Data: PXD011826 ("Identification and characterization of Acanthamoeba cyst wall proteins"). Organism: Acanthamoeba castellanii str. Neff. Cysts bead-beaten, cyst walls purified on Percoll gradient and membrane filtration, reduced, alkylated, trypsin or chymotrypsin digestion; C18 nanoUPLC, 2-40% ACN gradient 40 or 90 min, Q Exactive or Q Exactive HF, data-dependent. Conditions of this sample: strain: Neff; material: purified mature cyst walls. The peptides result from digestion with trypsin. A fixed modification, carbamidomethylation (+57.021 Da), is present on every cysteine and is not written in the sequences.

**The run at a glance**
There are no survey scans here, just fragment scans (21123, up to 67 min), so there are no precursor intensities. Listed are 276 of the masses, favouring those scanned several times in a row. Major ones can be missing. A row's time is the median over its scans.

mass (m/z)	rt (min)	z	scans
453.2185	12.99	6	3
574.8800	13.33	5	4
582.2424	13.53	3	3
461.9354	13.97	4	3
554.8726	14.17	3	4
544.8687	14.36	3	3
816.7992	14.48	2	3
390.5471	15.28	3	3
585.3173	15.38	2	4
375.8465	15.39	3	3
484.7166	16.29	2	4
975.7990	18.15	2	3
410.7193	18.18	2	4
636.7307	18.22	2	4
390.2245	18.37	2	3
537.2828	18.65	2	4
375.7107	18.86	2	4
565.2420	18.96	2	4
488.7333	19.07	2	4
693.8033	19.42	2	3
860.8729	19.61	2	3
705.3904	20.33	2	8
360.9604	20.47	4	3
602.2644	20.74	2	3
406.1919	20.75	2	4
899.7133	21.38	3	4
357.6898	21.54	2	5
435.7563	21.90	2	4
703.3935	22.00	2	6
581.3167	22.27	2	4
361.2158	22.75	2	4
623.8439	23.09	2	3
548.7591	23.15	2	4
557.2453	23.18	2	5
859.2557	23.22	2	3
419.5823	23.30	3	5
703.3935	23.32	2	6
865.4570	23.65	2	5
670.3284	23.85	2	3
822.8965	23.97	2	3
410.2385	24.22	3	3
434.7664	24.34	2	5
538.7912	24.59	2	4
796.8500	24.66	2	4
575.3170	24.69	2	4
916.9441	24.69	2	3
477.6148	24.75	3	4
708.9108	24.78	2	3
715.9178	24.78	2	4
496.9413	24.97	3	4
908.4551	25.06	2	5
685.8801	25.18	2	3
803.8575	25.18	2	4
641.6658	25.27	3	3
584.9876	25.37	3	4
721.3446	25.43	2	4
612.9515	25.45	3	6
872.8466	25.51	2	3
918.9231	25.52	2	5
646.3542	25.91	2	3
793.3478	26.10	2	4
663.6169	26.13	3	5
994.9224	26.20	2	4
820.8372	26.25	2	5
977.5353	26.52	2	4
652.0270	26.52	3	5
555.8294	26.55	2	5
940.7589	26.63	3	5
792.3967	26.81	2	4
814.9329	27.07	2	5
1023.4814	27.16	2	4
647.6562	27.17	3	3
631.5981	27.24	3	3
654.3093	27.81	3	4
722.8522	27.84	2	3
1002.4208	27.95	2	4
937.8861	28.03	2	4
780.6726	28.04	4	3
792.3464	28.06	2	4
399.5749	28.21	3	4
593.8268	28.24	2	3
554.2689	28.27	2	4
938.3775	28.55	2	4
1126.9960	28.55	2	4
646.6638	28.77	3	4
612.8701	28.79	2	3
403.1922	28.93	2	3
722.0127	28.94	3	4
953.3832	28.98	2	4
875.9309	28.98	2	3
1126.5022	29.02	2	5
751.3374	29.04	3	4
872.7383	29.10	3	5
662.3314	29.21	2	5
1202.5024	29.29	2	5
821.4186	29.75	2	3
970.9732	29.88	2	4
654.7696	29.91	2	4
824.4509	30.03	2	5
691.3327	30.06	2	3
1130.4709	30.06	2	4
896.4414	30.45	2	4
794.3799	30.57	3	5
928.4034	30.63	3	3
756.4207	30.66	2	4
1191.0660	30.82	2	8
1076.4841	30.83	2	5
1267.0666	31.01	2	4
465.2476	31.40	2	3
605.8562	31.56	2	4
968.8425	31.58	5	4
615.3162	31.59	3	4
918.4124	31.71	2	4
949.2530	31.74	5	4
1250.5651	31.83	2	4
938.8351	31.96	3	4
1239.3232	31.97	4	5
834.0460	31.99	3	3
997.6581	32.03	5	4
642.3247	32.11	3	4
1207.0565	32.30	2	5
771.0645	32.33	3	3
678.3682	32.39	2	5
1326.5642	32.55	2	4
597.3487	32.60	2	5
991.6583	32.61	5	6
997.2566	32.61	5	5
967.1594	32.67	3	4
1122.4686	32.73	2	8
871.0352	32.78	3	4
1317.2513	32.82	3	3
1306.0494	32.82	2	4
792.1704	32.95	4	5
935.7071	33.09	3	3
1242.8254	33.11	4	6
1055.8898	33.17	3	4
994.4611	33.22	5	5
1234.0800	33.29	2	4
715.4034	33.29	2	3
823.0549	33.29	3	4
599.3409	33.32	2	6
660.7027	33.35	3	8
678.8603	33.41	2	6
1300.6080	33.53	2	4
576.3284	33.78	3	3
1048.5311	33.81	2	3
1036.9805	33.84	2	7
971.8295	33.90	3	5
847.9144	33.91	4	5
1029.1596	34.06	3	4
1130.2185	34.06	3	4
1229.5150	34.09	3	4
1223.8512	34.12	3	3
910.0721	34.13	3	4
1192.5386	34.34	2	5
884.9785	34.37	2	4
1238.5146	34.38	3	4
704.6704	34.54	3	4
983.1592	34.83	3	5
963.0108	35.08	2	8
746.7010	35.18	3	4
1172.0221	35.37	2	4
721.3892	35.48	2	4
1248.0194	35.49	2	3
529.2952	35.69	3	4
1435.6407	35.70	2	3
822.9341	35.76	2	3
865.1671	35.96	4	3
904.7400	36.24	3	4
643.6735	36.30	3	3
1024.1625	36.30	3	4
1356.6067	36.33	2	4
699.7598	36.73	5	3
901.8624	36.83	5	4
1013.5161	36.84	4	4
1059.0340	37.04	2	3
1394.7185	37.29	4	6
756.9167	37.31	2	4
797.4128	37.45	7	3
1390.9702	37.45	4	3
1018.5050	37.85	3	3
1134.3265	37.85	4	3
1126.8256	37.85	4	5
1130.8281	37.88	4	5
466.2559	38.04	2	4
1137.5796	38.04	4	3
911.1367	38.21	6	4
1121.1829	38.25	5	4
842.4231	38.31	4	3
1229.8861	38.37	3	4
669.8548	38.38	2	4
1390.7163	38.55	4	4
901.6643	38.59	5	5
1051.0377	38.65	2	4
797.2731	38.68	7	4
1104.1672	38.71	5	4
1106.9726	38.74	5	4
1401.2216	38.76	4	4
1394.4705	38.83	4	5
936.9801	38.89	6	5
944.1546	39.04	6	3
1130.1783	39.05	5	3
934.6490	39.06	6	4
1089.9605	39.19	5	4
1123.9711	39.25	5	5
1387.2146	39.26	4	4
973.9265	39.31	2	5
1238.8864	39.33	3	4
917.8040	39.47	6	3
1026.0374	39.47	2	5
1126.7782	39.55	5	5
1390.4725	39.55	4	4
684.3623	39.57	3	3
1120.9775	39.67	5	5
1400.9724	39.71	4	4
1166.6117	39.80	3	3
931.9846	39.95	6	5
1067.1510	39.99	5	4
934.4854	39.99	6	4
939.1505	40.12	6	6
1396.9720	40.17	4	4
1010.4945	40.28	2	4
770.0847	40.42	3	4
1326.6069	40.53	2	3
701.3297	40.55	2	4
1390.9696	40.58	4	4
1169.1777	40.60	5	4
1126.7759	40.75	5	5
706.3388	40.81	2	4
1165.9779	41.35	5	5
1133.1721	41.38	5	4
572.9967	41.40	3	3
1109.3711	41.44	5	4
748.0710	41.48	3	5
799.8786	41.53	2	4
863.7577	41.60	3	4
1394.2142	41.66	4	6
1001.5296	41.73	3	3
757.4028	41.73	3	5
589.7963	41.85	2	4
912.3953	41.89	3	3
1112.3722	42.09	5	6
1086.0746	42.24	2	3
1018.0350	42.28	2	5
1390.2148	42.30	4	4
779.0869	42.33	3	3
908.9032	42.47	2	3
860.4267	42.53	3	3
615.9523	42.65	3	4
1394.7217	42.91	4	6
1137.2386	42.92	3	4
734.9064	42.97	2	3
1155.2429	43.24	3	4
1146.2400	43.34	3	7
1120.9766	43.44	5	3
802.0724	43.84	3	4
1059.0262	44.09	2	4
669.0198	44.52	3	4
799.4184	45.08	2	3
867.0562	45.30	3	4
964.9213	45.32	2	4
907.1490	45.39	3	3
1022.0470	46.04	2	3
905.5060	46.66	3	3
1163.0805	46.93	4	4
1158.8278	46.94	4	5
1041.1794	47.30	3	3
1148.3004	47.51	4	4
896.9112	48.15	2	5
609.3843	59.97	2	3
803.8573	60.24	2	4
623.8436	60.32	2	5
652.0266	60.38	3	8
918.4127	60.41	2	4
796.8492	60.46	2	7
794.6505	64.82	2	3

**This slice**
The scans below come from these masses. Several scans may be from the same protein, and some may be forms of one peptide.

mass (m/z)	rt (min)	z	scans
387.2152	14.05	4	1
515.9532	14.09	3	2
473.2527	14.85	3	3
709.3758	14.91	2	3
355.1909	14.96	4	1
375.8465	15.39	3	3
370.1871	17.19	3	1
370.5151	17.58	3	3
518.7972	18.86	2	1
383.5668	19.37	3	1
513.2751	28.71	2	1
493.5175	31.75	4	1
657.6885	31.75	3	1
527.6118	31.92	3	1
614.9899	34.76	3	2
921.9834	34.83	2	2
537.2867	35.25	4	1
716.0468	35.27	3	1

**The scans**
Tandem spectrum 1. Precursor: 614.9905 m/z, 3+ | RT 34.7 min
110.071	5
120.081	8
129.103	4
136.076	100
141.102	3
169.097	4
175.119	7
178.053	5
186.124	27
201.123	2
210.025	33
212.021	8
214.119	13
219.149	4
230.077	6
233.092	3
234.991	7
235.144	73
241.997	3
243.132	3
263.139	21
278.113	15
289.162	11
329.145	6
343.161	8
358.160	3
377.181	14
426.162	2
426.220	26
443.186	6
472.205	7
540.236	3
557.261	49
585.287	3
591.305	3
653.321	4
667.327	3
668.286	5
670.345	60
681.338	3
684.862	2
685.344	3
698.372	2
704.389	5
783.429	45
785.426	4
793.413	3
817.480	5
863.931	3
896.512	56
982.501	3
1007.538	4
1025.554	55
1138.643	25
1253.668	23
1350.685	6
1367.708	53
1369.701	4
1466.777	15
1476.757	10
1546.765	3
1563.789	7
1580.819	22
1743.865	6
Labelled peaks:
m/z 136.08: immonium Y
m/z 235.14: a2+
m/z 670.35: y5+
m/z 896.51: y7+
m/z 1025.55: y8+
m/z 1367.71: y11+
m/z 557.26: y4+
m/z 783.43: y6+
m/z 186.12: int(NV-CO)
m/z 426.22: y3+
m/z 1138.64: y9+
m/z 1253.67: y10+
m/z 1580.82: y13+
m/z 263.14: b2+
m/z 278.11: int(YN)
m/z 1466.78: y12+
m/z 377.18: b3+
m/z 214.12: int(NV)
m/z 289.16: y2+
m/z 343.16: int(NDL)
m/z 1563.79: y13-NH3+
m/z 175.12: y1+
m/z 472.21: int(NDLE)
m/z 230.08: int(ND)
m/z 1350.69: y11-NH3+
m/z 443.19: int(NVND)
m/z 329.15: int(VND)
m/z 110.07: immonium H
m/z 653.32: y5-NH3+
m/z 1007.54: y8-H2O+
m/z 358.16: int(DLE)
m/z 243.13: int(LE)
m/z 540.24: y4-NH3+
m/z 863.93: y14-NH3++
Potential peptides:
#1 VYNVNDLELLLMHNR, 99%

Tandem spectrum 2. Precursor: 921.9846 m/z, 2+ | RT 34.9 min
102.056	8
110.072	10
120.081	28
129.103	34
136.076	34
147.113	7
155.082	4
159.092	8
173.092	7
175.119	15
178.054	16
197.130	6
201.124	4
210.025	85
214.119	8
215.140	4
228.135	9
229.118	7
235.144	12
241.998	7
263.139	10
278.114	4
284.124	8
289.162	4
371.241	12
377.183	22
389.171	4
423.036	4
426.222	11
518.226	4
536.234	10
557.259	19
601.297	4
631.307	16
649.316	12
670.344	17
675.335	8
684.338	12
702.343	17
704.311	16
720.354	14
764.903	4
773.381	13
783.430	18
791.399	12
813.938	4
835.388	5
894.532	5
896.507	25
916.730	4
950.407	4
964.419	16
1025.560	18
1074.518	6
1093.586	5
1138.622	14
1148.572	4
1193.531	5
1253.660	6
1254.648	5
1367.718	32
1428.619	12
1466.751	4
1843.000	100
The same neutral mass as scan 1, in a different charge state and at about the same time. Shared peaks include that scan's y5+, y6+, y7+, y8+, y9+, y10+, y11+ and y12+.
Labelled peaks:
m/z 136.08: immonium Y
m/z 1367.72: y11+
m/z 896.51: y7+
m/z 377.18: b3+
m/z 557.26: y4+
m/z 1025.56: y8+
m/z 783.43: y6+
m/z 670.34: y5+
m/z 175.12: y1+
m/z 1138.62: y9+
m/z 235.14: a2+
m/z 426.22: y3+
m/z 263.14: b2+
m/z 110.07: immonium H
m/z 102.06: immonium E
m/z 1253.66: y10+
m/z 1466.75: y12+
m/z 289.16: y2+
Potential peptides:
#1 VYNVNDLELLLMHNR, 99%

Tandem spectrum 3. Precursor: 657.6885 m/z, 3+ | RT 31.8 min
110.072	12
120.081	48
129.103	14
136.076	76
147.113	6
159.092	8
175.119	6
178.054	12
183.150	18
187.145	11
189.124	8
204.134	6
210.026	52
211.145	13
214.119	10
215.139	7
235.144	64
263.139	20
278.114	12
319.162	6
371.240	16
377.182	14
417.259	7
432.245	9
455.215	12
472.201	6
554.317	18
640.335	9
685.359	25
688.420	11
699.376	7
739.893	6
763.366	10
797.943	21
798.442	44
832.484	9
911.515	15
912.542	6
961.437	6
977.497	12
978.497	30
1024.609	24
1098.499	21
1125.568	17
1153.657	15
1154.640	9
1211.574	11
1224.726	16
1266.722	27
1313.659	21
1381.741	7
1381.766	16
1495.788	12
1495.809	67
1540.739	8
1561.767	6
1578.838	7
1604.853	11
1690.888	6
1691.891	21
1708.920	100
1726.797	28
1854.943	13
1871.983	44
Compared with scan 2, the neutral mass is about 128.09 Da heavier. The peaks in common include that scan's b2+ and b3+. Shifted by that mass: that scan's y2+ to 417.26 (y3+ here), y3+ to 554.32 (y4+ here), y4+ to 685.36 (y5+ here), y5+ to 798.44 (y6+ here), y7+ to 1024.61 (y8+ here).
Labelled peaks:
m/z 1708.92: y14+
m/z 136.08: immonium Y
m/z 1495.81: y12+
m/z 235.14: a2+
m/z 798.44: y6+
m/z 1871.98: y15+
m/z 685.36: y5+
m/z 1024.61: y8+
m/z 1691.89: y14-NH3+
m/z 797.94: y13++
m/z 263.14: b2+
m/z 554.32: y4+
m/z 1381.77: y11+
m/z 1153.66: y9+
m/z 129.10: y1-H2O+
m/z 377.18: b3+
m/z 1854.94: y15-NH3+
m/z 110.07: immonium H
m/z 278.11: int(YN)
m/z 214.12: int(NV)
m/z 417.26: y3+
m/z 472.20: int(NDLE)
m/z 739.89: y12-NH3++
m/z 147.11: y1+
Potential peptides:
#1 VYNVNDLELLLMHNRK, 99%

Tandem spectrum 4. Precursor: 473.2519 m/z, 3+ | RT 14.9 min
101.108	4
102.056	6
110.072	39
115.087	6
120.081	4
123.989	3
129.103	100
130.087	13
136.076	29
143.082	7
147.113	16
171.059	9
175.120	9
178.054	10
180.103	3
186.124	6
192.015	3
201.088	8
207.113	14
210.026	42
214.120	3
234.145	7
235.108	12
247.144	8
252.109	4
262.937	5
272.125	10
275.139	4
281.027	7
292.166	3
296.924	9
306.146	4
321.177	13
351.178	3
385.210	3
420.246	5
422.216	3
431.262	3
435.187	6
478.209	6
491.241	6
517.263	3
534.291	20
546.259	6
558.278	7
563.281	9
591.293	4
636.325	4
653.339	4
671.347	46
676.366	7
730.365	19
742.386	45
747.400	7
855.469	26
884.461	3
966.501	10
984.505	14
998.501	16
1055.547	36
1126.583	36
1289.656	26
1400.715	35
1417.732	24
Labelled peaks:
m/z 129.10: y1-H2O+
m/z 671.35: y6+
m/z 742.39: y7+
m/z 110.07: immonium H
m/z 1126.58: y11+
m/z 1055.55: y10+
m/z 136.08: immonium Y
m/z 855.47: y8+
m/z 1289.66: y12+
m/z 534.29: y5+
m/z 147.11: y1+
m/z 998.50: b9+
m/z 207.11: int(YA-CO)
m/z 984.51: y9+
m/z 321.18: y3+
m/z 130.09: y1-NH3+
m/z 235.11: int(YA)
m/z 966.50: y9-H2O+
m/z 272.13: int(AAE)
m/z 563.28: b5+
m/z 201.09: int(AE)
m/z 143.08: int(AA)
m/z 747.40: b7+
m/z 234.15: y2+
m/z 676.37: b6+
m/z 491.24: b9-NH3++
m/z 435.19: int(YAAE)
m/z 546.26: b5-NH3+
m/z 102.06: immonium E
m/z 186.12: int(NV-CO)
m/z 115.09: int(AA-CO)
m/z 420.25: y4+
m/z 101.11: a1+
m/z 252.11: int(HN)
m/z 306.15: int(YAA)
m/z 653.34: y6-H2O+
m/z 275.14: b2-NH3+
m/z 636.33: b12++
m/z 292.17: b2+
m/z 214.12: int(NV)
m/z 517.26: y5-NH3+
m/z 351.18: int(HNV)
m/z 884.46: b8+
m/z 385.21: int(AAEI)
m/z 422.22: int(AHNV)
Potential peptides:
#1 KYAAEIAHNVSSK, 99%

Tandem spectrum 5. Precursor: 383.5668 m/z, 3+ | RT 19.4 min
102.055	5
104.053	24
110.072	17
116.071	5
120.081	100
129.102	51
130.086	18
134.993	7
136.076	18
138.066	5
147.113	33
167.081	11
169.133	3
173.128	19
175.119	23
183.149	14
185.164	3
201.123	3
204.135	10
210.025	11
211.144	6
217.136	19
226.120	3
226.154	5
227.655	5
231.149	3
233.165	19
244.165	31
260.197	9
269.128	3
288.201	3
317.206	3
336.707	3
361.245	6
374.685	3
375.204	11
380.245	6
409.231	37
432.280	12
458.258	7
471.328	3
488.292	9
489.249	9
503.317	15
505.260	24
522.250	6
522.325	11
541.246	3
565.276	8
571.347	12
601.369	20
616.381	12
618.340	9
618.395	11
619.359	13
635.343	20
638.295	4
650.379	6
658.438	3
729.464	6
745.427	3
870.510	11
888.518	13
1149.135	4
Labelled peaks:
m/z 120.08: immonium F
m/z 129.10: y1-H2O+
m/z 147.11: y1+
m/z 244.17: y2+
m/z 104.05: immonium M
m/z 601.37: y5+
m/z 130.09: y1-NH3+
m/z 888.52: b8-NH3+
m/z 375.20: y3+
m/z 488.29: y4+
m/z 226.15: y2-H2O+
m/z 745.43: y7+
m/z 231.15: b4++
Potential peptides:
#1 KFKGSLIMPK, 99%

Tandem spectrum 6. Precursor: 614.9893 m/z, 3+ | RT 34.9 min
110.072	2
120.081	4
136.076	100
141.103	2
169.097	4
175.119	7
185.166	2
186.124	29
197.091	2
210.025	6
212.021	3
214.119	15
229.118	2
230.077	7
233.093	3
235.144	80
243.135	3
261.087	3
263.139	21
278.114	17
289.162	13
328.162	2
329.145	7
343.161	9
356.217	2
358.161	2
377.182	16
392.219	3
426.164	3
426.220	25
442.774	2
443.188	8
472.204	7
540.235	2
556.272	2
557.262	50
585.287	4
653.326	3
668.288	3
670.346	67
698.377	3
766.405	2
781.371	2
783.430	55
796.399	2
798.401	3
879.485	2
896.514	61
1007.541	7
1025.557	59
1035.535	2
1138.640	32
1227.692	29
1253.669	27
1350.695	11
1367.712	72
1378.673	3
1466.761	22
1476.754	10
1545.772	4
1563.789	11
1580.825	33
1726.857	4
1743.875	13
Same precursor as scan 1 and at about the same time. Shared peaks include that scan's y5+, y6+, y7+, y8+, y9+, y10+, y11+ and y13+.
Labelled peaks:
m/z 136.08: immonium Y
m/z 235.14: a2+
m/z 1367.71: y11+
m/z 670.35: y5+
m/z 896.51: y7+
m/z 1025.56: y8+
m/z 783.43: y6+
m/z 557.26: y4+
m/z 1580.83: y13+
m/z 1138.64: y9+
m/z 186.12: int(NV-CO)
m/z 1253.67: y10+
m/z 426.22: y3+
m/z 263.14: b2+
m/z 278.11: int(YN)
m/z 377.18: b3+
m/z 214.12: int(NV)
m/z 1743.88: y14+
m/z 289.16: y2+
m/z 1563.79: y13-NH3+
m/z 1350.70: y11-NH3+
m/z 343.16: int(NDL)
m/z 443.19: int(NVND)
m/z 472.20: int(NDLE)
m/z 1007.54: y8-H2O+
m/z 175.12: y1+
m/z 230.08: int(ND)
m/z 329.15: int(VND)
m/z 1726.86: y14-NH3+
m/z 243.14: int(LE)
m/z 392.22: y6++
m/z 358.16: int(DLE)
m/z 540.24: y4-NH3+
m/z 328.16: int(NVN)
m/z 110.07: immonium H
m/z 356.22: int(LEL)
m/z 229.12: int(DL)
m/z 766.41: y6-NH3+
m/z 879.49: y7-NH3+
Potential peptides:
#1 VYNVNDLELLLMHNR, 99%

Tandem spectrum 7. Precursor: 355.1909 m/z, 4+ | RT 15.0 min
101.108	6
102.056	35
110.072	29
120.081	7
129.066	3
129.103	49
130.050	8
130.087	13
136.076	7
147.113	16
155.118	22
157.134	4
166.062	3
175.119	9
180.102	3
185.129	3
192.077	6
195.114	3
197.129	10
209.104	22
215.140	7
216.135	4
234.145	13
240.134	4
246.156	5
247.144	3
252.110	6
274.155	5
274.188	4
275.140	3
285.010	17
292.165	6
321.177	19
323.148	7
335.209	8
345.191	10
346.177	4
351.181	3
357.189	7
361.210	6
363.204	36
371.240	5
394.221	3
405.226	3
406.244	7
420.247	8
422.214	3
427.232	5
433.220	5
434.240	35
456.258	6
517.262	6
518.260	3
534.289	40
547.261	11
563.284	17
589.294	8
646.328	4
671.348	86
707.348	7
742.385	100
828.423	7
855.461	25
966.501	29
Same neutral mass as scan 4, at another charge and at about the same time. Shared peaks include scan 4's y1+, y2+, y3+, y4+, y5+, y6+, y7+ and y8+.
Labelled peaks:
m/z 742.39: y7+
m/z 671.35: y6+
m/z 129.10: y1-H2O+
m/z 534.29: y5+
m/z 363.20: b3+
m/z 102.06: immonium E
m/z 434.24: b4+
m/z 966.50: y9-H2O+
m/z 110.07: immonium H
m/z 855.46: y8+
m/z 209.10: int(AH)
m/z 321.18: y3+
m/z 563.28: b5+
m/z 147.11: y1+
m/z 130.09: y1-NH3+
m/z 234.15: y2+
m/z 345.19: b3-H2O+
m/z 335.21: a3+
m/z 420.25: y4+
m/z 136.08: immonium Y
m/z 406.24: a4+
m/z 323.15: int(AHN)
m/z 292.17: b2+
m/z 252.11: int(HN)
m/z 517.26: y5-NH3+
m/z 101.11: a1+
m/z 274.16: b2-H2O+
m/z 346.18: b3-NH3+
m/z 157.13: int(IA-CO)
m/z 216.14: y2-H2O+
m/z 422.21: int(AHNV)
m/z 275.14: b2-NH3+
m/z 351.18: int(HNV)
m/z 185.13: int(IA)
Potential peptides:
#1 KYAAEIAHNVSSK, 99%

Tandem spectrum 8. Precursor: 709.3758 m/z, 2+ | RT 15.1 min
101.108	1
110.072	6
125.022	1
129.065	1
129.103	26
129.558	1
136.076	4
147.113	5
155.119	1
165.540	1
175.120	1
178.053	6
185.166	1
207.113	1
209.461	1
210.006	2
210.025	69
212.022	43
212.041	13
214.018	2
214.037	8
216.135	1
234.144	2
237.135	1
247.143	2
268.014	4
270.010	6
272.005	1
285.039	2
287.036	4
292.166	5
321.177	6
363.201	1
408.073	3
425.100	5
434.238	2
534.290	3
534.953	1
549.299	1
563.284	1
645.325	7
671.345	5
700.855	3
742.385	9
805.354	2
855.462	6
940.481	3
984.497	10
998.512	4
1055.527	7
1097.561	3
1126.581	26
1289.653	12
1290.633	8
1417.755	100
Same neutral mass as scan 7, in a different charge state and at about the same time. Shared peaks include that scan's b5+, y1+, y2+, y3+, y5+, y6+, y7+ and y8+.
Labelled peaks:
m/z 1126.58: y11+
m/z 129.10: y1-H2O+
m/z 1289.65: y12+
m/z 984.50: y9+
m/z 742.39: y7+
m/z 645.33: y12++
m/z 1055.53: y10+
m/z 855.46: y8+
m/z 321.18: y3+
m/z 110.07: immonium H
m/z 671.35: y6+
m/z 147.11: y1+
m/z 292.17: b2+
m/z 998.51: b9+
m/z 136.08: immonium Y
m/z 534.29: y5+
m/z 700.86: parent-NH3++
m/z 1097.56: b10+
m/z 234.14: y2+
m/z 434.24: b4+
m/z 563.28: b5+
m/z 363.20: b3+
m/z 549.30: b10++
m/z 101.11: a1+
m/z 216.14: y2-H2O+
Potential peptides:
#1 KYAAEIAHNVSSK, 99%

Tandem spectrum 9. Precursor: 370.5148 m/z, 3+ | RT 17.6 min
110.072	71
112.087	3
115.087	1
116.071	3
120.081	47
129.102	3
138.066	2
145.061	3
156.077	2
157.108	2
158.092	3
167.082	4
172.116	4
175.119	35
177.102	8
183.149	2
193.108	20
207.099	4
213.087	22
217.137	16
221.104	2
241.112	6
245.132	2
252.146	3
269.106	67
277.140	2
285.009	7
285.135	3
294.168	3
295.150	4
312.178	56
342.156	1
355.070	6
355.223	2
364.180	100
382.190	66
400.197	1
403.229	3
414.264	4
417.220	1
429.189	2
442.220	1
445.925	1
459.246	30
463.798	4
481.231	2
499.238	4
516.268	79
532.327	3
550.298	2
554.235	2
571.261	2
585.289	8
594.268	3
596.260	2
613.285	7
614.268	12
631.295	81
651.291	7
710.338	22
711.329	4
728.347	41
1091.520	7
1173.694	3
Labelled peaks:
m/z 364.18: b3-H2O+
m/z 631.30: y5+
m/z 516.27: y4+
m/z 110.07: immonium H
m/z 269.11: b2+
m/z 382.19: b3+
m/z 312.18: y2+
m/z 120.08: immonium F
m/z 728.35: y6+
m/z 175.12: y1+
m/z 459.25: y3+
m/z 213.09: int(PN(deam))
m/z 217.14: int(ML-CO)
m/z 614.27: y5-NH3+
m/z 651.29: b6+
m/z 241.11: a2+
m/z 499.24: y4-NH3+
m/z 295.15: y2-NH3+
m/z 158.09: y1-NH3+
m/z 294.17: y2-H2O+
m/z 594.27: b5+
m/z 112.09: immonium R-NH3
m/z 285.14: int(FH)
m/z 554.24: int(PN(deam)GFH)
m/z 245.13: int(ML)
m/z 157.11: y1-H2O+
m/z 342.16: int(GFH)
m/z 442.22: y3-NH3+
Potential peptides:
#1 HMLPN(deam)GFHR, 99%

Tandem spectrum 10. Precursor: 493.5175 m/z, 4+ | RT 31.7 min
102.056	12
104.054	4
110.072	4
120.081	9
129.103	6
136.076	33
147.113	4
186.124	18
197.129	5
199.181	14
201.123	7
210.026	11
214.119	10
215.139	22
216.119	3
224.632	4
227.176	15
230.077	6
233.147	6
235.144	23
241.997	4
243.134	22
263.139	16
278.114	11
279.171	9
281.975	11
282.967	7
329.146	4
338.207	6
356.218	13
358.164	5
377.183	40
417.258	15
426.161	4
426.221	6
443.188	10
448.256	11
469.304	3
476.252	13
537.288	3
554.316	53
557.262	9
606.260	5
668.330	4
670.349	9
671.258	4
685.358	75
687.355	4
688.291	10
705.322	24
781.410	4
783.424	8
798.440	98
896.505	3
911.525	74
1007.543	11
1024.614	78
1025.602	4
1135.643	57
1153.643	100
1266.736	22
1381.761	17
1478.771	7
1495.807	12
The same neutral mass as scan 3, at another charge and at about the same time. Recurring here: scan 3's y3+, y4+, y5+, y6+, y8+, y9+, y11+ and y12+.
Labelled peaks:
m/z 1153.64: y9+
m/z 798.44: y6+
m/z 1024.61: y8+
m/z 685.36: y5+
m/z 911.53: y7+
m/z 1135.64: y9-H2O+
m/z 554.32: y4+
m/z 377.18: b3+
m/z 136.08: immonium Y
m/z 705.32: b6+
m/z 235.14: a2+
m/z 1266.74: y10+
m/z 215.14: int(LE-CO)
m/z 243.13: int(LE)
m/z 186.12: int(NV-CO)
m/z 1381.76: y11+
m/z 263.14: b2+
m/z 227.18: int(LL)
m/z 417.26: y3+
m/z 199.18: int(LL-CO)
m/z 356.22: int(LEL)
m/z 476.25: b4+
m/z 1495.81: y12+
m/z 102.06: immonium E
m/z 278.11: int(YN)
m/z 448.26: a4+
m/z 688.29: b6-NH3+
m/z 443.19: int(NVND)
m/z 214.12: int(NV)
m/z 1478.77: y12-NH3+
m/z 338.21: int(LEL-H2O)
m/z 230.08: int(ND)
m/z 129.10: y1-H2O+
m/z 358.16: int(DLE)
m/z 147.11: y1+
m/z 110.07: immonium H
m/z 329.15: int(VND)
m/z 104.05: immonium M
m/z 668.33: y5-NH3+
m/z 781.41: y6-NH3+
m/z 469.30: int(LELL)
m/z 537.29: y4-NH3+
Potential peptides:
#1 VYNVNDLELLLMHNRK, 99%

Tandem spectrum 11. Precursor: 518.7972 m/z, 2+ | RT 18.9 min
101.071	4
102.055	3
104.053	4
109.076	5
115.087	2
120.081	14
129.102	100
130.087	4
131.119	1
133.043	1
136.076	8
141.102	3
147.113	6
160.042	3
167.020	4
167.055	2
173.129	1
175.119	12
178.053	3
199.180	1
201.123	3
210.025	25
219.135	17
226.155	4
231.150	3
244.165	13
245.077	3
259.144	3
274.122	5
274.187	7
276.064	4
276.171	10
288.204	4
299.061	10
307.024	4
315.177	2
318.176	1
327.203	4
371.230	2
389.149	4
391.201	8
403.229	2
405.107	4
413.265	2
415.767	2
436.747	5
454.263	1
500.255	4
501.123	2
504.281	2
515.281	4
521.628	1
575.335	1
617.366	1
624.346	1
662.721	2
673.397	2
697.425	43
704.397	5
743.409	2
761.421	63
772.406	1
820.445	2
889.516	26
Labelled peaks:
m/z 129.10: y1-H2O+
m/z 761.42: y7+
m/z 697.43: y7-CH4SO+
m/z 889.52: y8+
m/z 120.08: immonium F
m/z 244.17: y2+
m/z 276.17: b2+
m/z 391.20: y3+
m/z 147.11: y1+
m/z 704.40: y6+
m/z 436.75: y8-NH3++
m/z 226.16: y2-H2O+
m/z 327.20: y3-CH4SO+
m/z 130.09: y1-NH3+
m/z 104.05: immonium M
m/z 259.14: b2-NH3+
m/z 504.28: y4+
m/z 315.18: b3-H2O+
m/z 371.23: int(GSLI)
m/z 743.41: y7-H2O+
m/z 617.37: y5+
Potential peptides:
#1 FKGSLIM(ox)PK, 99%

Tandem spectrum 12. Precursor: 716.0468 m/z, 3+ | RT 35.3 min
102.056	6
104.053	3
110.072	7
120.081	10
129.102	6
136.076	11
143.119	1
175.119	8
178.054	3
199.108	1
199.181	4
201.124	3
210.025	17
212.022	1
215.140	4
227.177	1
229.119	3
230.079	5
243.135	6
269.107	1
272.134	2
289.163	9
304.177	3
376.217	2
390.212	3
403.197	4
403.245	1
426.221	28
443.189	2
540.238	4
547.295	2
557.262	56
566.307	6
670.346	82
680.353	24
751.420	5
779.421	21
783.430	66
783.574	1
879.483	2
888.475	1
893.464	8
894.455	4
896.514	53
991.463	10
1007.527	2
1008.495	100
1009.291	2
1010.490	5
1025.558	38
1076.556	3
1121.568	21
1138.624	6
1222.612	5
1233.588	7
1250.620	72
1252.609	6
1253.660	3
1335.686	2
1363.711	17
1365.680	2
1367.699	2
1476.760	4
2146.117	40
Compared with scan 2, the neutral mass is about 303.16 Da heavier. Shared peaks include that scan's y3+, y4+, y5+, y6+, y7+, y8+, y10+ and y11+. Moved by the same mass: that scan's b2+ to 566.31 (b4+ here), b3+ to 680.35 (b5+ here).
Labelled peaks:
m/z 1008.50: b8+
m/z 670.35: y5+
m/z 1250.62: b10+
m/z 783.43: y6+
m/z 557.26: y4+
m/z 896.51: y7+
m/z 2146.12: parent+
m/z 1025.56: y8+
m/z 426.22: y3+
m/z 680.35: b5+
m/z 779.42: b6+
m/z 1121.57: b9+
m/z 1363.71: b11+
m/z 136.08: immonium Y
m/z 991.46: b8-NH3+
m/z 120.08: immonium F
m/z 289.16: y2+
m/z 175.12: y1+
m/z 893.46: b7+
m/z 1233.59: b10-NH3+
m/z 110.07: immonium H
m/z 102.06: immonium E
m/z 243.14: int(LE)
m/z 566.31: b4+
m/z 230.08: int(ND)
m/z 199.18: int(LL-CO)
m/z 540.24: y4-NH3+
m/z 215.14: int(LE-CO)
m/z 1253.66: y10+
m/z 104.05: immonium M
m/z 229.12: int(DL)
m/z 390.21: b6++
m/z 201.12: int(DL-CO)
m/z 304.18: b2+
m/z 879.48: y7-NH3+
m/z 1367.70: y11+
m/z 443.19: int(NVND)
m/z 272.13: y2-NH3+
m/z 227.18: int(LL)
m/z 403.25: b3+
m/z 269.11: int(MH)
Potential peptides:
#1 FRVYNVNDLELLLMHNR, 99%

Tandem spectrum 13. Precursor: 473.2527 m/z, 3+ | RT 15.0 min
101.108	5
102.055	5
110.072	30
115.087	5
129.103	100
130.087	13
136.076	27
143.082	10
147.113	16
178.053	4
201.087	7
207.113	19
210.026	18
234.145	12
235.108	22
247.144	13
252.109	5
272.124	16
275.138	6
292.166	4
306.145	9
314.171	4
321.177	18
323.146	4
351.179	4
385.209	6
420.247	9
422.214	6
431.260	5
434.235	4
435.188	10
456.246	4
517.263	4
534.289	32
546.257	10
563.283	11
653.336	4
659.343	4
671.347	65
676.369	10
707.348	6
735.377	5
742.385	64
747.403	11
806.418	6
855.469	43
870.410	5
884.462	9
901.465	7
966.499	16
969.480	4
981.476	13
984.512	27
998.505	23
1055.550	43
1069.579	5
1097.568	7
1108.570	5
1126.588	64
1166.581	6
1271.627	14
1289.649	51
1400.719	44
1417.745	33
The same neutral mass as scan 8, in a different charge state and at about the same time. Recurring here: scan 8's y5+, y6+, y7+, y8+, y9+, y10+, y11+ and y12+.
Labelled peaks:
m/z 129.10: y1-H2O+
m/z 671.35: y6+
m/z 1126.59: y11+
m/z 742.39: y7+
m/z 1289.65: y12+
m/z 855.47: y8+
m/z 1055.55: y10+
m/z 1417.75: parent+
m/z 534.29: y5+
m/z 110.07: immonium H
m/z 984.51: y9+
m/z 136.08: immonium Y
m/z 998.51: b9+
m/z 235.11: int(YA)
m/z 207.11: int(YA-CO)
m/z 321.18: y3+
m/z 272.12: int(AAE)
m/z 966.50: y9-H2O+
m/z 147.11: y1+
m/z 130.09: y1-NH3+
m/z 981.48: b9-NH3+
m/z 234.15: y2+
m/z 563.28: b5+
m/z 747.40: b7+
m/z 143.08: int(AA)
m/z 676.37: b6+
m/z 435.19: int(YAAE)
m/z 546.26: b5-NH3+
m/z 420.25: y4+
m/z 884.46: b8+
m/z 306.15: int(YAA)
m/z 1097.57: b10+
m/z 201.09: int(AE)
m/z 275.14: b2-NH3+
m/z 422.21: int(AHNV)
m/z 385.21: int(AAEI)
m/z 1069.58: a10+
m/z 115.09: int(AA-CO)
m/z 101.11: a1+
m/z 252.11: int(HN)
m/z 102.06: immonium E
m/z 1108.57: y11-H2O+
m/z 351.18: int(HNV)
m/z 653.34: y6-H2O+
m/z 517.26: y5-NH3+
m/z 323.15: int(AHN)
m/z 314.17: int(AEI)
m/z 292.17: b2+
m/z 434.24: b4+
m/z 659.34: b6-NH3+
Potential peptides:
#1 KYAAEIAHNVSSK, 99%

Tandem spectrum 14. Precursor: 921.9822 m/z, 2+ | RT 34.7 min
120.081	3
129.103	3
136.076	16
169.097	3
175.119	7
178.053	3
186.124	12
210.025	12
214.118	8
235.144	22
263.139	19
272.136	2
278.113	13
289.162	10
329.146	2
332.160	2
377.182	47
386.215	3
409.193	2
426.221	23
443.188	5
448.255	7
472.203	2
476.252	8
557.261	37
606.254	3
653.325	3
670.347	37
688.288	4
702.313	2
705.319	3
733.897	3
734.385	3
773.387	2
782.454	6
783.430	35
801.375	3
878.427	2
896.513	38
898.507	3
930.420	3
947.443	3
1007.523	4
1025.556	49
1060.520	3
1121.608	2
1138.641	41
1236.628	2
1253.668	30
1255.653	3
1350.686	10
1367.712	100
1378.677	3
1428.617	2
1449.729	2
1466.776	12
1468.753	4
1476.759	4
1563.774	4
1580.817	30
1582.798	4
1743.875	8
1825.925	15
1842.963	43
Same neutral mass as scan 1, at another charge and at about the same time. The peaks in common include that scan's y6+, y7+, y8+, y9+, y10+, y11+, y12+ and y13+.
Labelled peaks:
m/z 1367.71: y11+
m/z 1025.56: y8+
m/z 377.18: b3+
m/z 1842.96: parent+
m/z 1138.64: y9+
m/z 896.51: y7+
m/z 670.35: y5+
m/z 557.26: y4+
m/z 783.43: y6+
m/z 1580.82: y13+
m/z 1253.67: y10+
m/z 426.22: y3+
m/z 235.14: a2+
m/z 263.14: b2+
m/z 136.08: immonium Y
m/z 278.11: int(YN)
m/z 186.12: int(NV-CO)
m/z 1466.78: y12+
m/z 289.16: y2+
m/z 1350.69: y11-NH3+
m/z 214.12: int(NV)
m/z 1743.88: y14+
m/z 476.25: b4+
m/z 175.12: y1+
m/z 448.26: a4+
m/z 443.19: int(NVND)
m/z 688.29: b6-NH3+
m/z 705.32: b6+
m/z 733.90: y12++
m/z 801.38: b7-NH3+
m/z 930.42: b8-NH3+
m/z 653.33: y5-NH3+
m/z 947.44: b8+
m/z 472.20: int(NDLE)
m/z 329.15: int(VND)
m/z 409.19: y3-NH3+
m/z 1121.61: y9-NH3+
m/z 272.14: y2-NH3+
Potential peptides:
#1 VYNVNDLELLLMHNR, 99%

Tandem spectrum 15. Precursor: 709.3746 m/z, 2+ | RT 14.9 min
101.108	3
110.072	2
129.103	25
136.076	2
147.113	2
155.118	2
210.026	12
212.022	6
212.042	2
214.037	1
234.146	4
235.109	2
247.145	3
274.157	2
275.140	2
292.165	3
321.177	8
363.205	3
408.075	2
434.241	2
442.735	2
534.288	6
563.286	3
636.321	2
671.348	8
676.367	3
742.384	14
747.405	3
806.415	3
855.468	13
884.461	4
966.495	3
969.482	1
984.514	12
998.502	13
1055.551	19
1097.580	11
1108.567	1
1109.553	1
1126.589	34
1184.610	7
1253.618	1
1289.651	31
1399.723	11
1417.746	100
The same neutral mass as scan 7, in a different charge state and at about the same time. Recurring here: scan 7's b5+, y1+, y2+, y3+, y5+, y6+, y7+ and y8+.
Labelled peaks:
m/z 1417.75: parent+
m/z 1126.59: y11+
m/z 1289.65: y12+
m/z 129.10: y1-H2O+
m/z 1055.55: y10+
m/z 742.38: y7+
m/z 998.50: b9+
m/z 855.47: y8+
m/z 984.51: y9+
m/z 1097.58: b10+
m/z 671.35: y6+
m/z 321.18: y3+
m/z 1184.61: b11+
m/z 534.29: y5+
m/z 234.15: y2+
m/z 884.46: b8+
m/z 292.17: b2+
m/z 747.41: b7+
m/z 363.21: b3+
m/z 676.37: b6+
m/z 101.11: a1+
m/z 563.29: b5+
m/z 966.50: y9-H2O+
m/z 147.11: y1+
m/z 275.14: b2-NH3+
m/z 274.16: b2-H2O+
m/z 136.08: immonium Y
m/z 434.24: b4+
m/z 636.32: b12++
m/z 110.07: immonium H
m/z 442.74: b8++
m/z 235.11: int(YA)
m/z 1253.62: b12-H2O+
m/z 1109.55: y11-NH3+
m/z 1108.57: y11-H2O+
Potential peptides:
#1 KYAAEIAHNVSSK, 99%

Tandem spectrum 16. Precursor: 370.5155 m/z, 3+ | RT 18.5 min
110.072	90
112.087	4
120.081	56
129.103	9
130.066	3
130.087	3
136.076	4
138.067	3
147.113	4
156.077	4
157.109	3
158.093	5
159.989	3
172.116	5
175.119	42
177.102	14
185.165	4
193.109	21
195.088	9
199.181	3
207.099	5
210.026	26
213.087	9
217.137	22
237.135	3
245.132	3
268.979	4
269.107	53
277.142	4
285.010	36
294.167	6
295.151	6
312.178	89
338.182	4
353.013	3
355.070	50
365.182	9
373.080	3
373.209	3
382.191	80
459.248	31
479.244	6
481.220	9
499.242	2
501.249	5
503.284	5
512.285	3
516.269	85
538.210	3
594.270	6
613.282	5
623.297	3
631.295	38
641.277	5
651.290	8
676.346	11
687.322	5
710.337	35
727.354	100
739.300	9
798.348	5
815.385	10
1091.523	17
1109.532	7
The same precursor as scan 9. Shared peaks include scan 9's b3+, b5+, b6+, y1+, y2+, y3+, y4+ and y5+.
Labelled peaks:
m/z 110.07: immonium H
m/z 312.18: y2+
m/z 516.27: y4+
m/z 382.19: b3+
m/z 120.08: immonium F
m/z 269.11: b2+
m/z 175.12: y1+
m/z 631.30: y5+
m/z 459.25: y3+
m/z 217.14: int(ML-CO)
m/z 213.09: int(PN(deam))
m/z 651.29: b6+
m/z 1109.53: parent+
m/z 295.15: y2-NH3+
m/z 294.17: y2-H2O+
m/z 479.24: b4+
m/z 594.27: b5+
m/z 158.09: y1-NH3+
m/z 112.09: immonium R-NH3
m/z 623.30: a6+
m/z 245.13: int(ML)
m/z 157.11: y1-H2O+
m/z 499.24: y4-NH3+
Potential peptides:
#1 HMLPN(deam)GFHR, 99%

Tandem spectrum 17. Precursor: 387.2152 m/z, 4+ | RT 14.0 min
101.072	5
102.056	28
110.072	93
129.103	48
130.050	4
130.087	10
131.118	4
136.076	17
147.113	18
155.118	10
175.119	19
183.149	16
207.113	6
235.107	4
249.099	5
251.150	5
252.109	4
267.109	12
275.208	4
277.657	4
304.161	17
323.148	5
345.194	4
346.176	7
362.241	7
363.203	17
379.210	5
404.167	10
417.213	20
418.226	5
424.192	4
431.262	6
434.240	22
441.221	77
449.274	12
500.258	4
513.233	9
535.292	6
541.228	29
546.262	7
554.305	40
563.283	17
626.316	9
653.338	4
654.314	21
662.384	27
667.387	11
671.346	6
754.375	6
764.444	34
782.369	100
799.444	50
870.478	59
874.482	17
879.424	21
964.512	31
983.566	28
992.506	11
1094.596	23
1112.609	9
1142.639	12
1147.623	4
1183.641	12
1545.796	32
Relative to scan 8, the neutral mass is about 128.09 Da heavier. The peaks in common include that scan's b3+, b4+, b5+ and y1+. Moved by the same mass: that scan's y2+ to 362.24 (y3+ here), y3+ to 449.27 (y4+ here), y5+ to 662.38 (y6+ here), y6+ to 799.44 (y7+ here), y7+ to 870.48 (y8+ here).
Labelled peaks:
m/z 110.07: immonium H
m/z 870.48: y8+
m/z 799.44: y7+
m/z 129.10: y1-H2O+
m/z 102.06: immonium E
m/z 983.57: y9+
m/z 662.38: y6+
m/z 1094.60: y10-H2O+
m/z 434.24: b4+
m/z 417.21: b4-NH3+
m/z 147.11: y1+
m/z 136.08: immonium Y
m/z 563.28: b5+
m/z 363.20: b3+
m/z 449.27: y4+
m/z 1183.64: y11+
m/z 130.09: y1-NH3+
m/z 1112.61: y10+
m/z 362.24: y3+
m/z 346.18: b3-NH3+
m/z 546.26: b5-NH3+
m/z 535.29: a5+
m/z 431.26: y4-H2O+
m/z 323.15: int(AHN)
m/z 345.19: b3-H2O+
m/z 275.21: y2+
Potential peptides:
#1 KYAAEIAHNVSSKK, 99%
Likely also present: HEHHIQPIIHER (4+), giving y1+ 175.12, b2+ 267.11, y2+ 304.16, b3+ 404.17, y3+ 441.22, b4+ 541.23, y4+ 554.31, b5+ 654.31, y5+ 667.39, y6+ 764.44, b6+ 782.37, b7+ 879.42, b8+ 992.51, y9+ 1142.64

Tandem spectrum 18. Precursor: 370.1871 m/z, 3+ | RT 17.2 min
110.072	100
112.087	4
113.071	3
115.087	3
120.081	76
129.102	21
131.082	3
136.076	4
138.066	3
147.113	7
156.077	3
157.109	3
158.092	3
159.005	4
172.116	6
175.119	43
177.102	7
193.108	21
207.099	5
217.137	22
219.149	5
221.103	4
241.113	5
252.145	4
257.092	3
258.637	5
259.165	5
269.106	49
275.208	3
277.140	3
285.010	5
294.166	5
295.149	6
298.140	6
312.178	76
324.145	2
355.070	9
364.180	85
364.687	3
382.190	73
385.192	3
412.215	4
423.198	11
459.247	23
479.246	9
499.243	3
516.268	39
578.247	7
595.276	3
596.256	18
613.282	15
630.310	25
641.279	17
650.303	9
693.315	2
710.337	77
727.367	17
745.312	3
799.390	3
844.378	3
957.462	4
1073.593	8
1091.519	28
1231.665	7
Compared with scan 9, the neutral mass is about 0.98 Da lighter. Recurring here: that scan's b2+, b3+, y1+, y2+, y3+ and y4+. Moved by the same mass: that scan's b6+ to 650.30, y5+ to 630.31, y6+ to 727.37.
Labelled peaks:
m/z 110.07: immonium H
m/z 710.34: y6-NH3+
m/z 312.18: y2+
m/z 120.08: immonium F
m/z 382.19: b3+
m/z 269.11: b2+
m/z 175.12: y1+
m/z 516.27: y4+
m/z 630.31: y5+
m/z 459.25: y3+
m/z 727.37: y6+
m/z 613.28: y5-NH3+
m/z 650.30: b6+
m/z 479.25: b4+
m/z 295.15: y2-NH3+
m/z 258.64: y4++
m/z 294.17: y2-H2O+
m/z 241.11: a2+
m/z 412.22: y7-NH3++
m/z 112.09: immonium R-NH3
m/z 158.09: y1-NH3+
m/z 499.24: y4-NH3+
m/z 157.11: y1-H2O+
Potential peptides:
#1 HMLPNGFHR, 99%

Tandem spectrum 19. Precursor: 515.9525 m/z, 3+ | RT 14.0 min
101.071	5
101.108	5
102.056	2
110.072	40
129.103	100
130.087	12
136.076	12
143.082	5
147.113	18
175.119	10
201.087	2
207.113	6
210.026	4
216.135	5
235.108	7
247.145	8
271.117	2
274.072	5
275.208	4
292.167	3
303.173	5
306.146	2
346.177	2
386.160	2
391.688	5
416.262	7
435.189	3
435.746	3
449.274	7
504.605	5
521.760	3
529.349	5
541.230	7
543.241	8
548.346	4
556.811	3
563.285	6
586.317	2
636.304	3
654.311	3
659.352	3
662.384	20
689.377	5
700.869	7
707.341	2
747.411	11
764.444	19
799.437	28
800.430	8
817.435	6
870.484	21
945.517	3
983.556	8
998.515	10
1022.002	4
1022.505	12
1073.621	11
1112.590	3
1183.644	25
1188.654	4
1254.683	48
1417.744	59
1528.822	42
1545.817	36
The same neutral mass as scan 17, at another charge and at about the same time. The peaks in common include that scan's y1+, y2+, y4+, y6+, y7+, y8+, y9+ and y11+.
Labelled peaks:
m/z 129.10: y1-H2O+
m/z 1417.74: y13+
m/z 1254.68: y12+
m/z 110.07: immonium H
m/z 799.44: y7+
m/z 1183.64: y11+
m/z 870.48: y8+
m/z 662.38: y6+
m/z 147.11: y1+
m/z 136.08: immonium Y
m/z 130.09: y1-NH3+
m/z 747.41: b7+
m/z 998.52: b9+
m/z 983.56: y9+
m/z 235.11: int(YA)
m/z 700.87: y13-NH3++
m/z 449.27: y4+
m/z 207.11: int(YA-CO)
m/z 563.29: b5+
m/z 216.14: y4-H2O++
m/z 101.11: a1+
m/z 143.08: int(AA)
m/z 548.35: y5+
m/z 275.21: y2+
m/z 435.75: y8++
m/z 659.35: b6-NH3+
m/z 435.19: int(YAAE)
m/z 292.17: b2+
m/z 556.81: y10++
m/z 102.06: immonium E
m/z 201.09: int(AE)
m/z 346.18: b3-NH3+
m/z 306.15: int(YAA)
Potential peptides:
#1 KYAAEIAHNVSSKK, 99%

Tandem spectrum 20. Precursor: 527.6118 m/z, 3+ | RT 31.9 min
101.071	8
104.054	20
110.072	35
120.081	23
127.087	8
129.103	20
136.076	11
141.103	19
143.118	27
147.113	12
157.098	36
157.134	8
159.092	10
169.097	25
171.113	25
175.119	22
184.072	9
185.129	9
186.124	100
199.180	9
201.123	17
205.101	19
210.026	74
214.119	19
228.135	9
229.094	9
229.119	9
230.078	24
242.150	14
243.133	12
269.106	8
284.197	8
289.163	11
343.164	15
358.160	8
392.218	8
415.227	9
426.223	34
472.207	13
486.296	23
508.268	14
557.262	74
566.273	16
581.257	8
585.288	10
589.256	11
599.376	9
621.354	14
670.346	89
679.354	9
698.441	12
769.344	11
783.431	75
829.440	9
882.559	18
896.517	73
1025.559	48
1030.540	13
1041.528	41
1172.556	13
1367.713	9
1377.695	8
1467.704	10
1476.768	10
Against scan 6, the neutral mass is about 262.13 Da lighter. Shared peaks include scan 6's y3+, y4+, y5+, y6+, y6++, y7+, y8+ and y11+.
Labelled peaks:
m/z 186.12: a2+
m/z 670.35: y5+
m/z 783.43: y6+
m/z 557.26: y4+
m/z 896.52: y7+
m/z 1025.56: y8+
m/z 110.07: immonium H
m/z 426.22: y3+
m/z 230.08: int(ND)
m/z 175.12: y1+
m/z 104.05: immonium M
m/z 214.12: b2+
m/z 205.10: y3-NH3++
m/z 201.12: int(DL-CO)
m/z 343.16: int(NDL)
m/z 472.21: int(NDLE)
m/z 243.13: int(LE)
m/z 289.16: y2+
m/z 229.12: int(DL)
m/z 1367.71: y11+
m/z 358.16: int(DLE)
m/z 269.11: int(MH)
m/z 392.22: y6++
Potential peptides:
#1 NVNDLELLLMHNR, 99%

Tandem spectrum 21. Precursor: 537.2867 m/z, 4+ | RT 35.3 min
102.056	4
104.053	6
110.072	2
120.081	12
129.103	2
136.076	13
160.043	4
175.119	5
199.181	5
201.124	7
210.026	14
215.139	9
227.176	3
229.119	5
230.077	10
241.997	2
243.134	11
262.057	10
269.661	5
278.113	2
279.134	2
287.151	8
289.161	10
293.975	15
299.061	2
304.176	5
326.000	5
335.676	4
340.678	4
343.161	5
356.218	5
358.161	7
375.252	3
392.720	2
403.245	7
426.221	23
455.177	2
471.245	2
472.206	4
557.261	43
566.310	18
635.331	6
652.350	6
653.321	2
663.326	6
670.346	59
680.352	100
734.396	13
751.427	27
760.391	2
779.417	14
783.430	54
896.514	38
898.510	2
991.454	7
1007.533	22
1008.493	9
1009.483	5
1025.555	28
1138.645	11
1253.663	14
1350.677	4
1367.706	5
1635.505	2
Same neutral mass as scan 12, in a different charge state and at about the same time. The peaks in common include scan 12's y3+, y4+, y5+, y6+, y7+, y8+, y10+ and y11+.
Labelled peaks:
m/z 680.35: b5+
m/z 670.35: y5+
m/z 783.43: y6+
m/z 557.26: y4+
m/z 896.51: y7+
m/z 1025.56: y8+
m/z 751.43: a6+
m/z 426.22: y3+
m/z 566.31: b4+
m/z 1253.66: y10+
m/z 779.42: b6+
m/z 136.08: immonium Y
m/z 120.08: immonium F
m/z 1138.65: y9+
m/z 243.13: int(LE)
m/z 230.08: int(ND)
m/z 289.16: y2+
m/z 1008.49: b8+
m/z 215.14: int(LE-CO)
m/z 287.15: b2-NH3+
m/z 201.12: int(DL-CO)
m/z 403.25: b3+
m/z 991.45: b8-NH3+
m/z 358.16: int(DLE)
m/z 104.05: immonium M
m/z 663.33: b5-NH3+
m/z 229.12: int(DL)
m/z 356.22: int(LEL)
m/z 1367.71: y11+
m/z 343.16: int(NDL)
m/z 175.12: y1+
m/z 304.18: b2+
m/z 199.18: int(LL-CO)
m/z 335.68: y5++
m/z 102.06: immonium E
m/z 1350.68: y11-NH3+
m/z 340.68: b5++
m/z 472.21: int(NDLE)
m/z 227.18: int(LL)
m/z 375.25: a3+
m/z 653.32: y5-NH3+
m/z 471.25: int(DLEL)
m/z 279.13: y4++
m/z 110.07: immonium H
m/z 278.11: int(YN)
Potential peptides:
#1 FRVYNVNDLELLLMHNR, 99%

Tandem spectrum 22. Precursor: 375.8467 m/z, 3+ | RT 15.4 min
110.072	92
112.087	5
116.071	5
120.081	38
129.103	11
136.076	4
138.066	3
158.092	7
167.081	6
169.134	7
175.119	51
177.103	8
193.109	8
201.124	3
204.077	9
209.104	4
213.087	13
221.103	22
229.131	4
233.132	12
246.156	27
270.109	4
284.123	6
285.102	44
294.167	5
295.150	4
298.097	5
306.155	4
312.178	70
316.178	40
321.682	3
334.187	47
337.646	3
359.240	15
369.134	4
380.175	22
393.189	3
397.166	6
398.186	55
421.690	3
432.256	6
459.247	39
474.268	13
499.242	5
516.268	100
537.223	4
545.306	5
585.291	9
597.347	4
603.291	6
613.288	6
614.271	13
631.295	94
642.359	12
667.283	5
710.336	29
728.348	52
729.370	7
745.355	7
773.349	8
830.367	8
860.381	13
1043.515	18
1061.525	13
Against scan 16, the neutral mass is about 15.99 Da heavier. Shared peaks include scan 16's y1+, y2+, y3+, y4+ and y5+. Shifted by that mass: that scan's b2+ to 285.10, b3+ to 398.19, b6+ to 667.28.
Labelled peaks:
m/z 516.27: y4+
m/z 631.30: y5+
m/z 110.07: immonium H
m/z 312.18: y2+
m/z 398.19: b3+
m/z 728.35: y6+
m/z 175.12: y1+
m/z 334.19: b3-CH4SO+
m/z 285.10: b2+
m/z 459.25: y3+
m/z 120.08: immonium F
m/z 221.10: b2-CH4SO+
m/z 380.18: b3-H2O+
m/z 213.09: int(PN(deam))
m/z 614.27: y5-NH3+
m/z 158.09: y1-NH3+
m/z 603.29: b6-CH4SO+
m/z 112.09: immonium R-NH3
m/z 667.28: b6+
m/z 499.24: y4-NH3+
m/z 294.17: y2-H2O+
m/z 295.15: y2-NH3+
m/z 270.11: int(PN(deam)G)
Potential peptides:
#1 HM(ox)LPN(deam)GFHR, 98%

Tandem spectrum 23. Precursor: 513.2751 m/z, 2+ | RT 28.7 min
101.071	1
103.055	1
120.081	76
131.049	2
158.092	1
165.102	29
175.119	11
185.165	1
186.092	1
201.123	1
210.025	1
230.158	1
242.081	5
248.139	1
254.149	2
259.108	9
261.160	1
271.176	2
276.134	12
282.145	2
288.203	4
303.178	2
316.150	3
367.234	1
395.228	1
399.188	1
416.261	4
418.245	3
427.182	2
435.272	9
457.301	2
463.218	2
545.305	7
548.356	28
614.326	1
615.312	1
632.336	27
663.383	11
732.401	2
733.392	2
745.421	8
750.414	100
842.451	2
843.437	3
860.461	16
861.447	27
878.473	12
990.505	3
Labelled peaks:
m/z 750.41: y6+
m/z 120.08: immonium F
m/z 548.36: y4+
m/z 861.45: y7-NH3+
m/z 860.46: y7-H2O+
m/z 878.47: y7+
m/z 276.13: b2+
m/z 663.38: y5+
m/z 175.12: y1+
m/z 435.27: y3+
m/z 259.11: b2-NH3+
m/z 288.20: y2+
m/z 316.15: int(SDL)
m/z 418.25: y3-NH3+
m/z 271.18: y2-NH3+
m/z 732.40: y6-H2O+
m/z 733.39: y6-NH3+
m/z 463.22: int(SDLF)
m/z 261.16: int(LF)
m/z 248.14: a2+
m/z 158.09: y1-NH3+
m/z 101.07: immonium Q
Potential peptides:
#1 FQSDLFLR, 99%

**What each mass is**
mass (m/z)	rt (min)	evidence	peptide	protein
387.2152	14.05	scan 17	KYAAEIAHNVSSKK	Ribosomal protein L32, putative (L8GXK0)
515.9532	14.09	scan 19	KYAAEIAHNVSSKK	Ribosomal protein L32, putative (L8GXK0)
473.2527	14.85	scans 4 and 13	KYAAEIAHNVSSK	Ribosomal protein L32, putative (L8GXK0)
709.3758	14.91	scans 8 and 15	KYAAEIAHNVSSK	Ribosomal protein L32, putative (L8GXK0)
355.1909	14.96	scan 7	KYAAEIAHNVSSK	Ribosomal protein L32, putative (L8GXK0)
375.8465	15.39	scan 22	HM(ox)LPN(deam)GFHR	Ribosomal protein L32, putative (L8GXK0)
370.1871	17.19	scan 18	HMLPNGFHR	Ribosomal protein L32, putative (L8GXK0)
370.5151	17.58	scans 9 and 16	HMLPN(deam)GFHR	Ribosomal protein L32, putative (L8GXK0)
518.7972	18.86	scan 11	FKGSLIM(ox)PK	Ribosomal protein L32, putative (L8GXK0)
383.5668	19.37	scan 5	KFKGSLIMPK	Ribosomal protein L32, putative (L8GXK0)
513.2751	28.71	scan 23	FQSDLFLR	Ribosomal protein L32, putative (L8GXK0)
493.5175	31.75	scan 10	VYNVNDLELLLMHNRK	Ribosomal protein L32, putative (L8GXK0)
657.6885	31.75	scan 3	VYNVNDLELLLMHNRK	Ribosomal protein L32, putative (L8GXK0)
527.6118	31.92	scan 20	NVNDLELLLMHNR	Ribosomal protein L32, putative (L8GXK0)
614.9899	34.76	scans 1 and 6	VYNVNDLELLLMHNR	Ribosomal protein L32, putative (L8GXK0)
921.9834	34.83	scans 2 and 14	VYNVNDLELLLMHNR	Ribosomal protein L32, putative (L8GXK0)
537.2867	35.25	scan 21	FRVYNVNDLELLLMHNR	Ribosomal protein L32, putative (L8GXK0)
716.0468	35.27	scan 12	FRVYNVNDLELLLMHNR	Ribosomal protein L32, putative (L8GXK0)

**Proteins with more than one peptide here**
- Scans 1, 2, 3, 4, 5, 6, 7, 8, 9, 10, 11, 12, 13, 14, 15, 16, 17, 18, 19, 20, 21, 22 and 23: 10 peptides of Ribosomal protein L32, putative (ACA1_334790, L8GXK0). These scans cover residues 21-28, 46-55 and 66-105 of its 133 residues.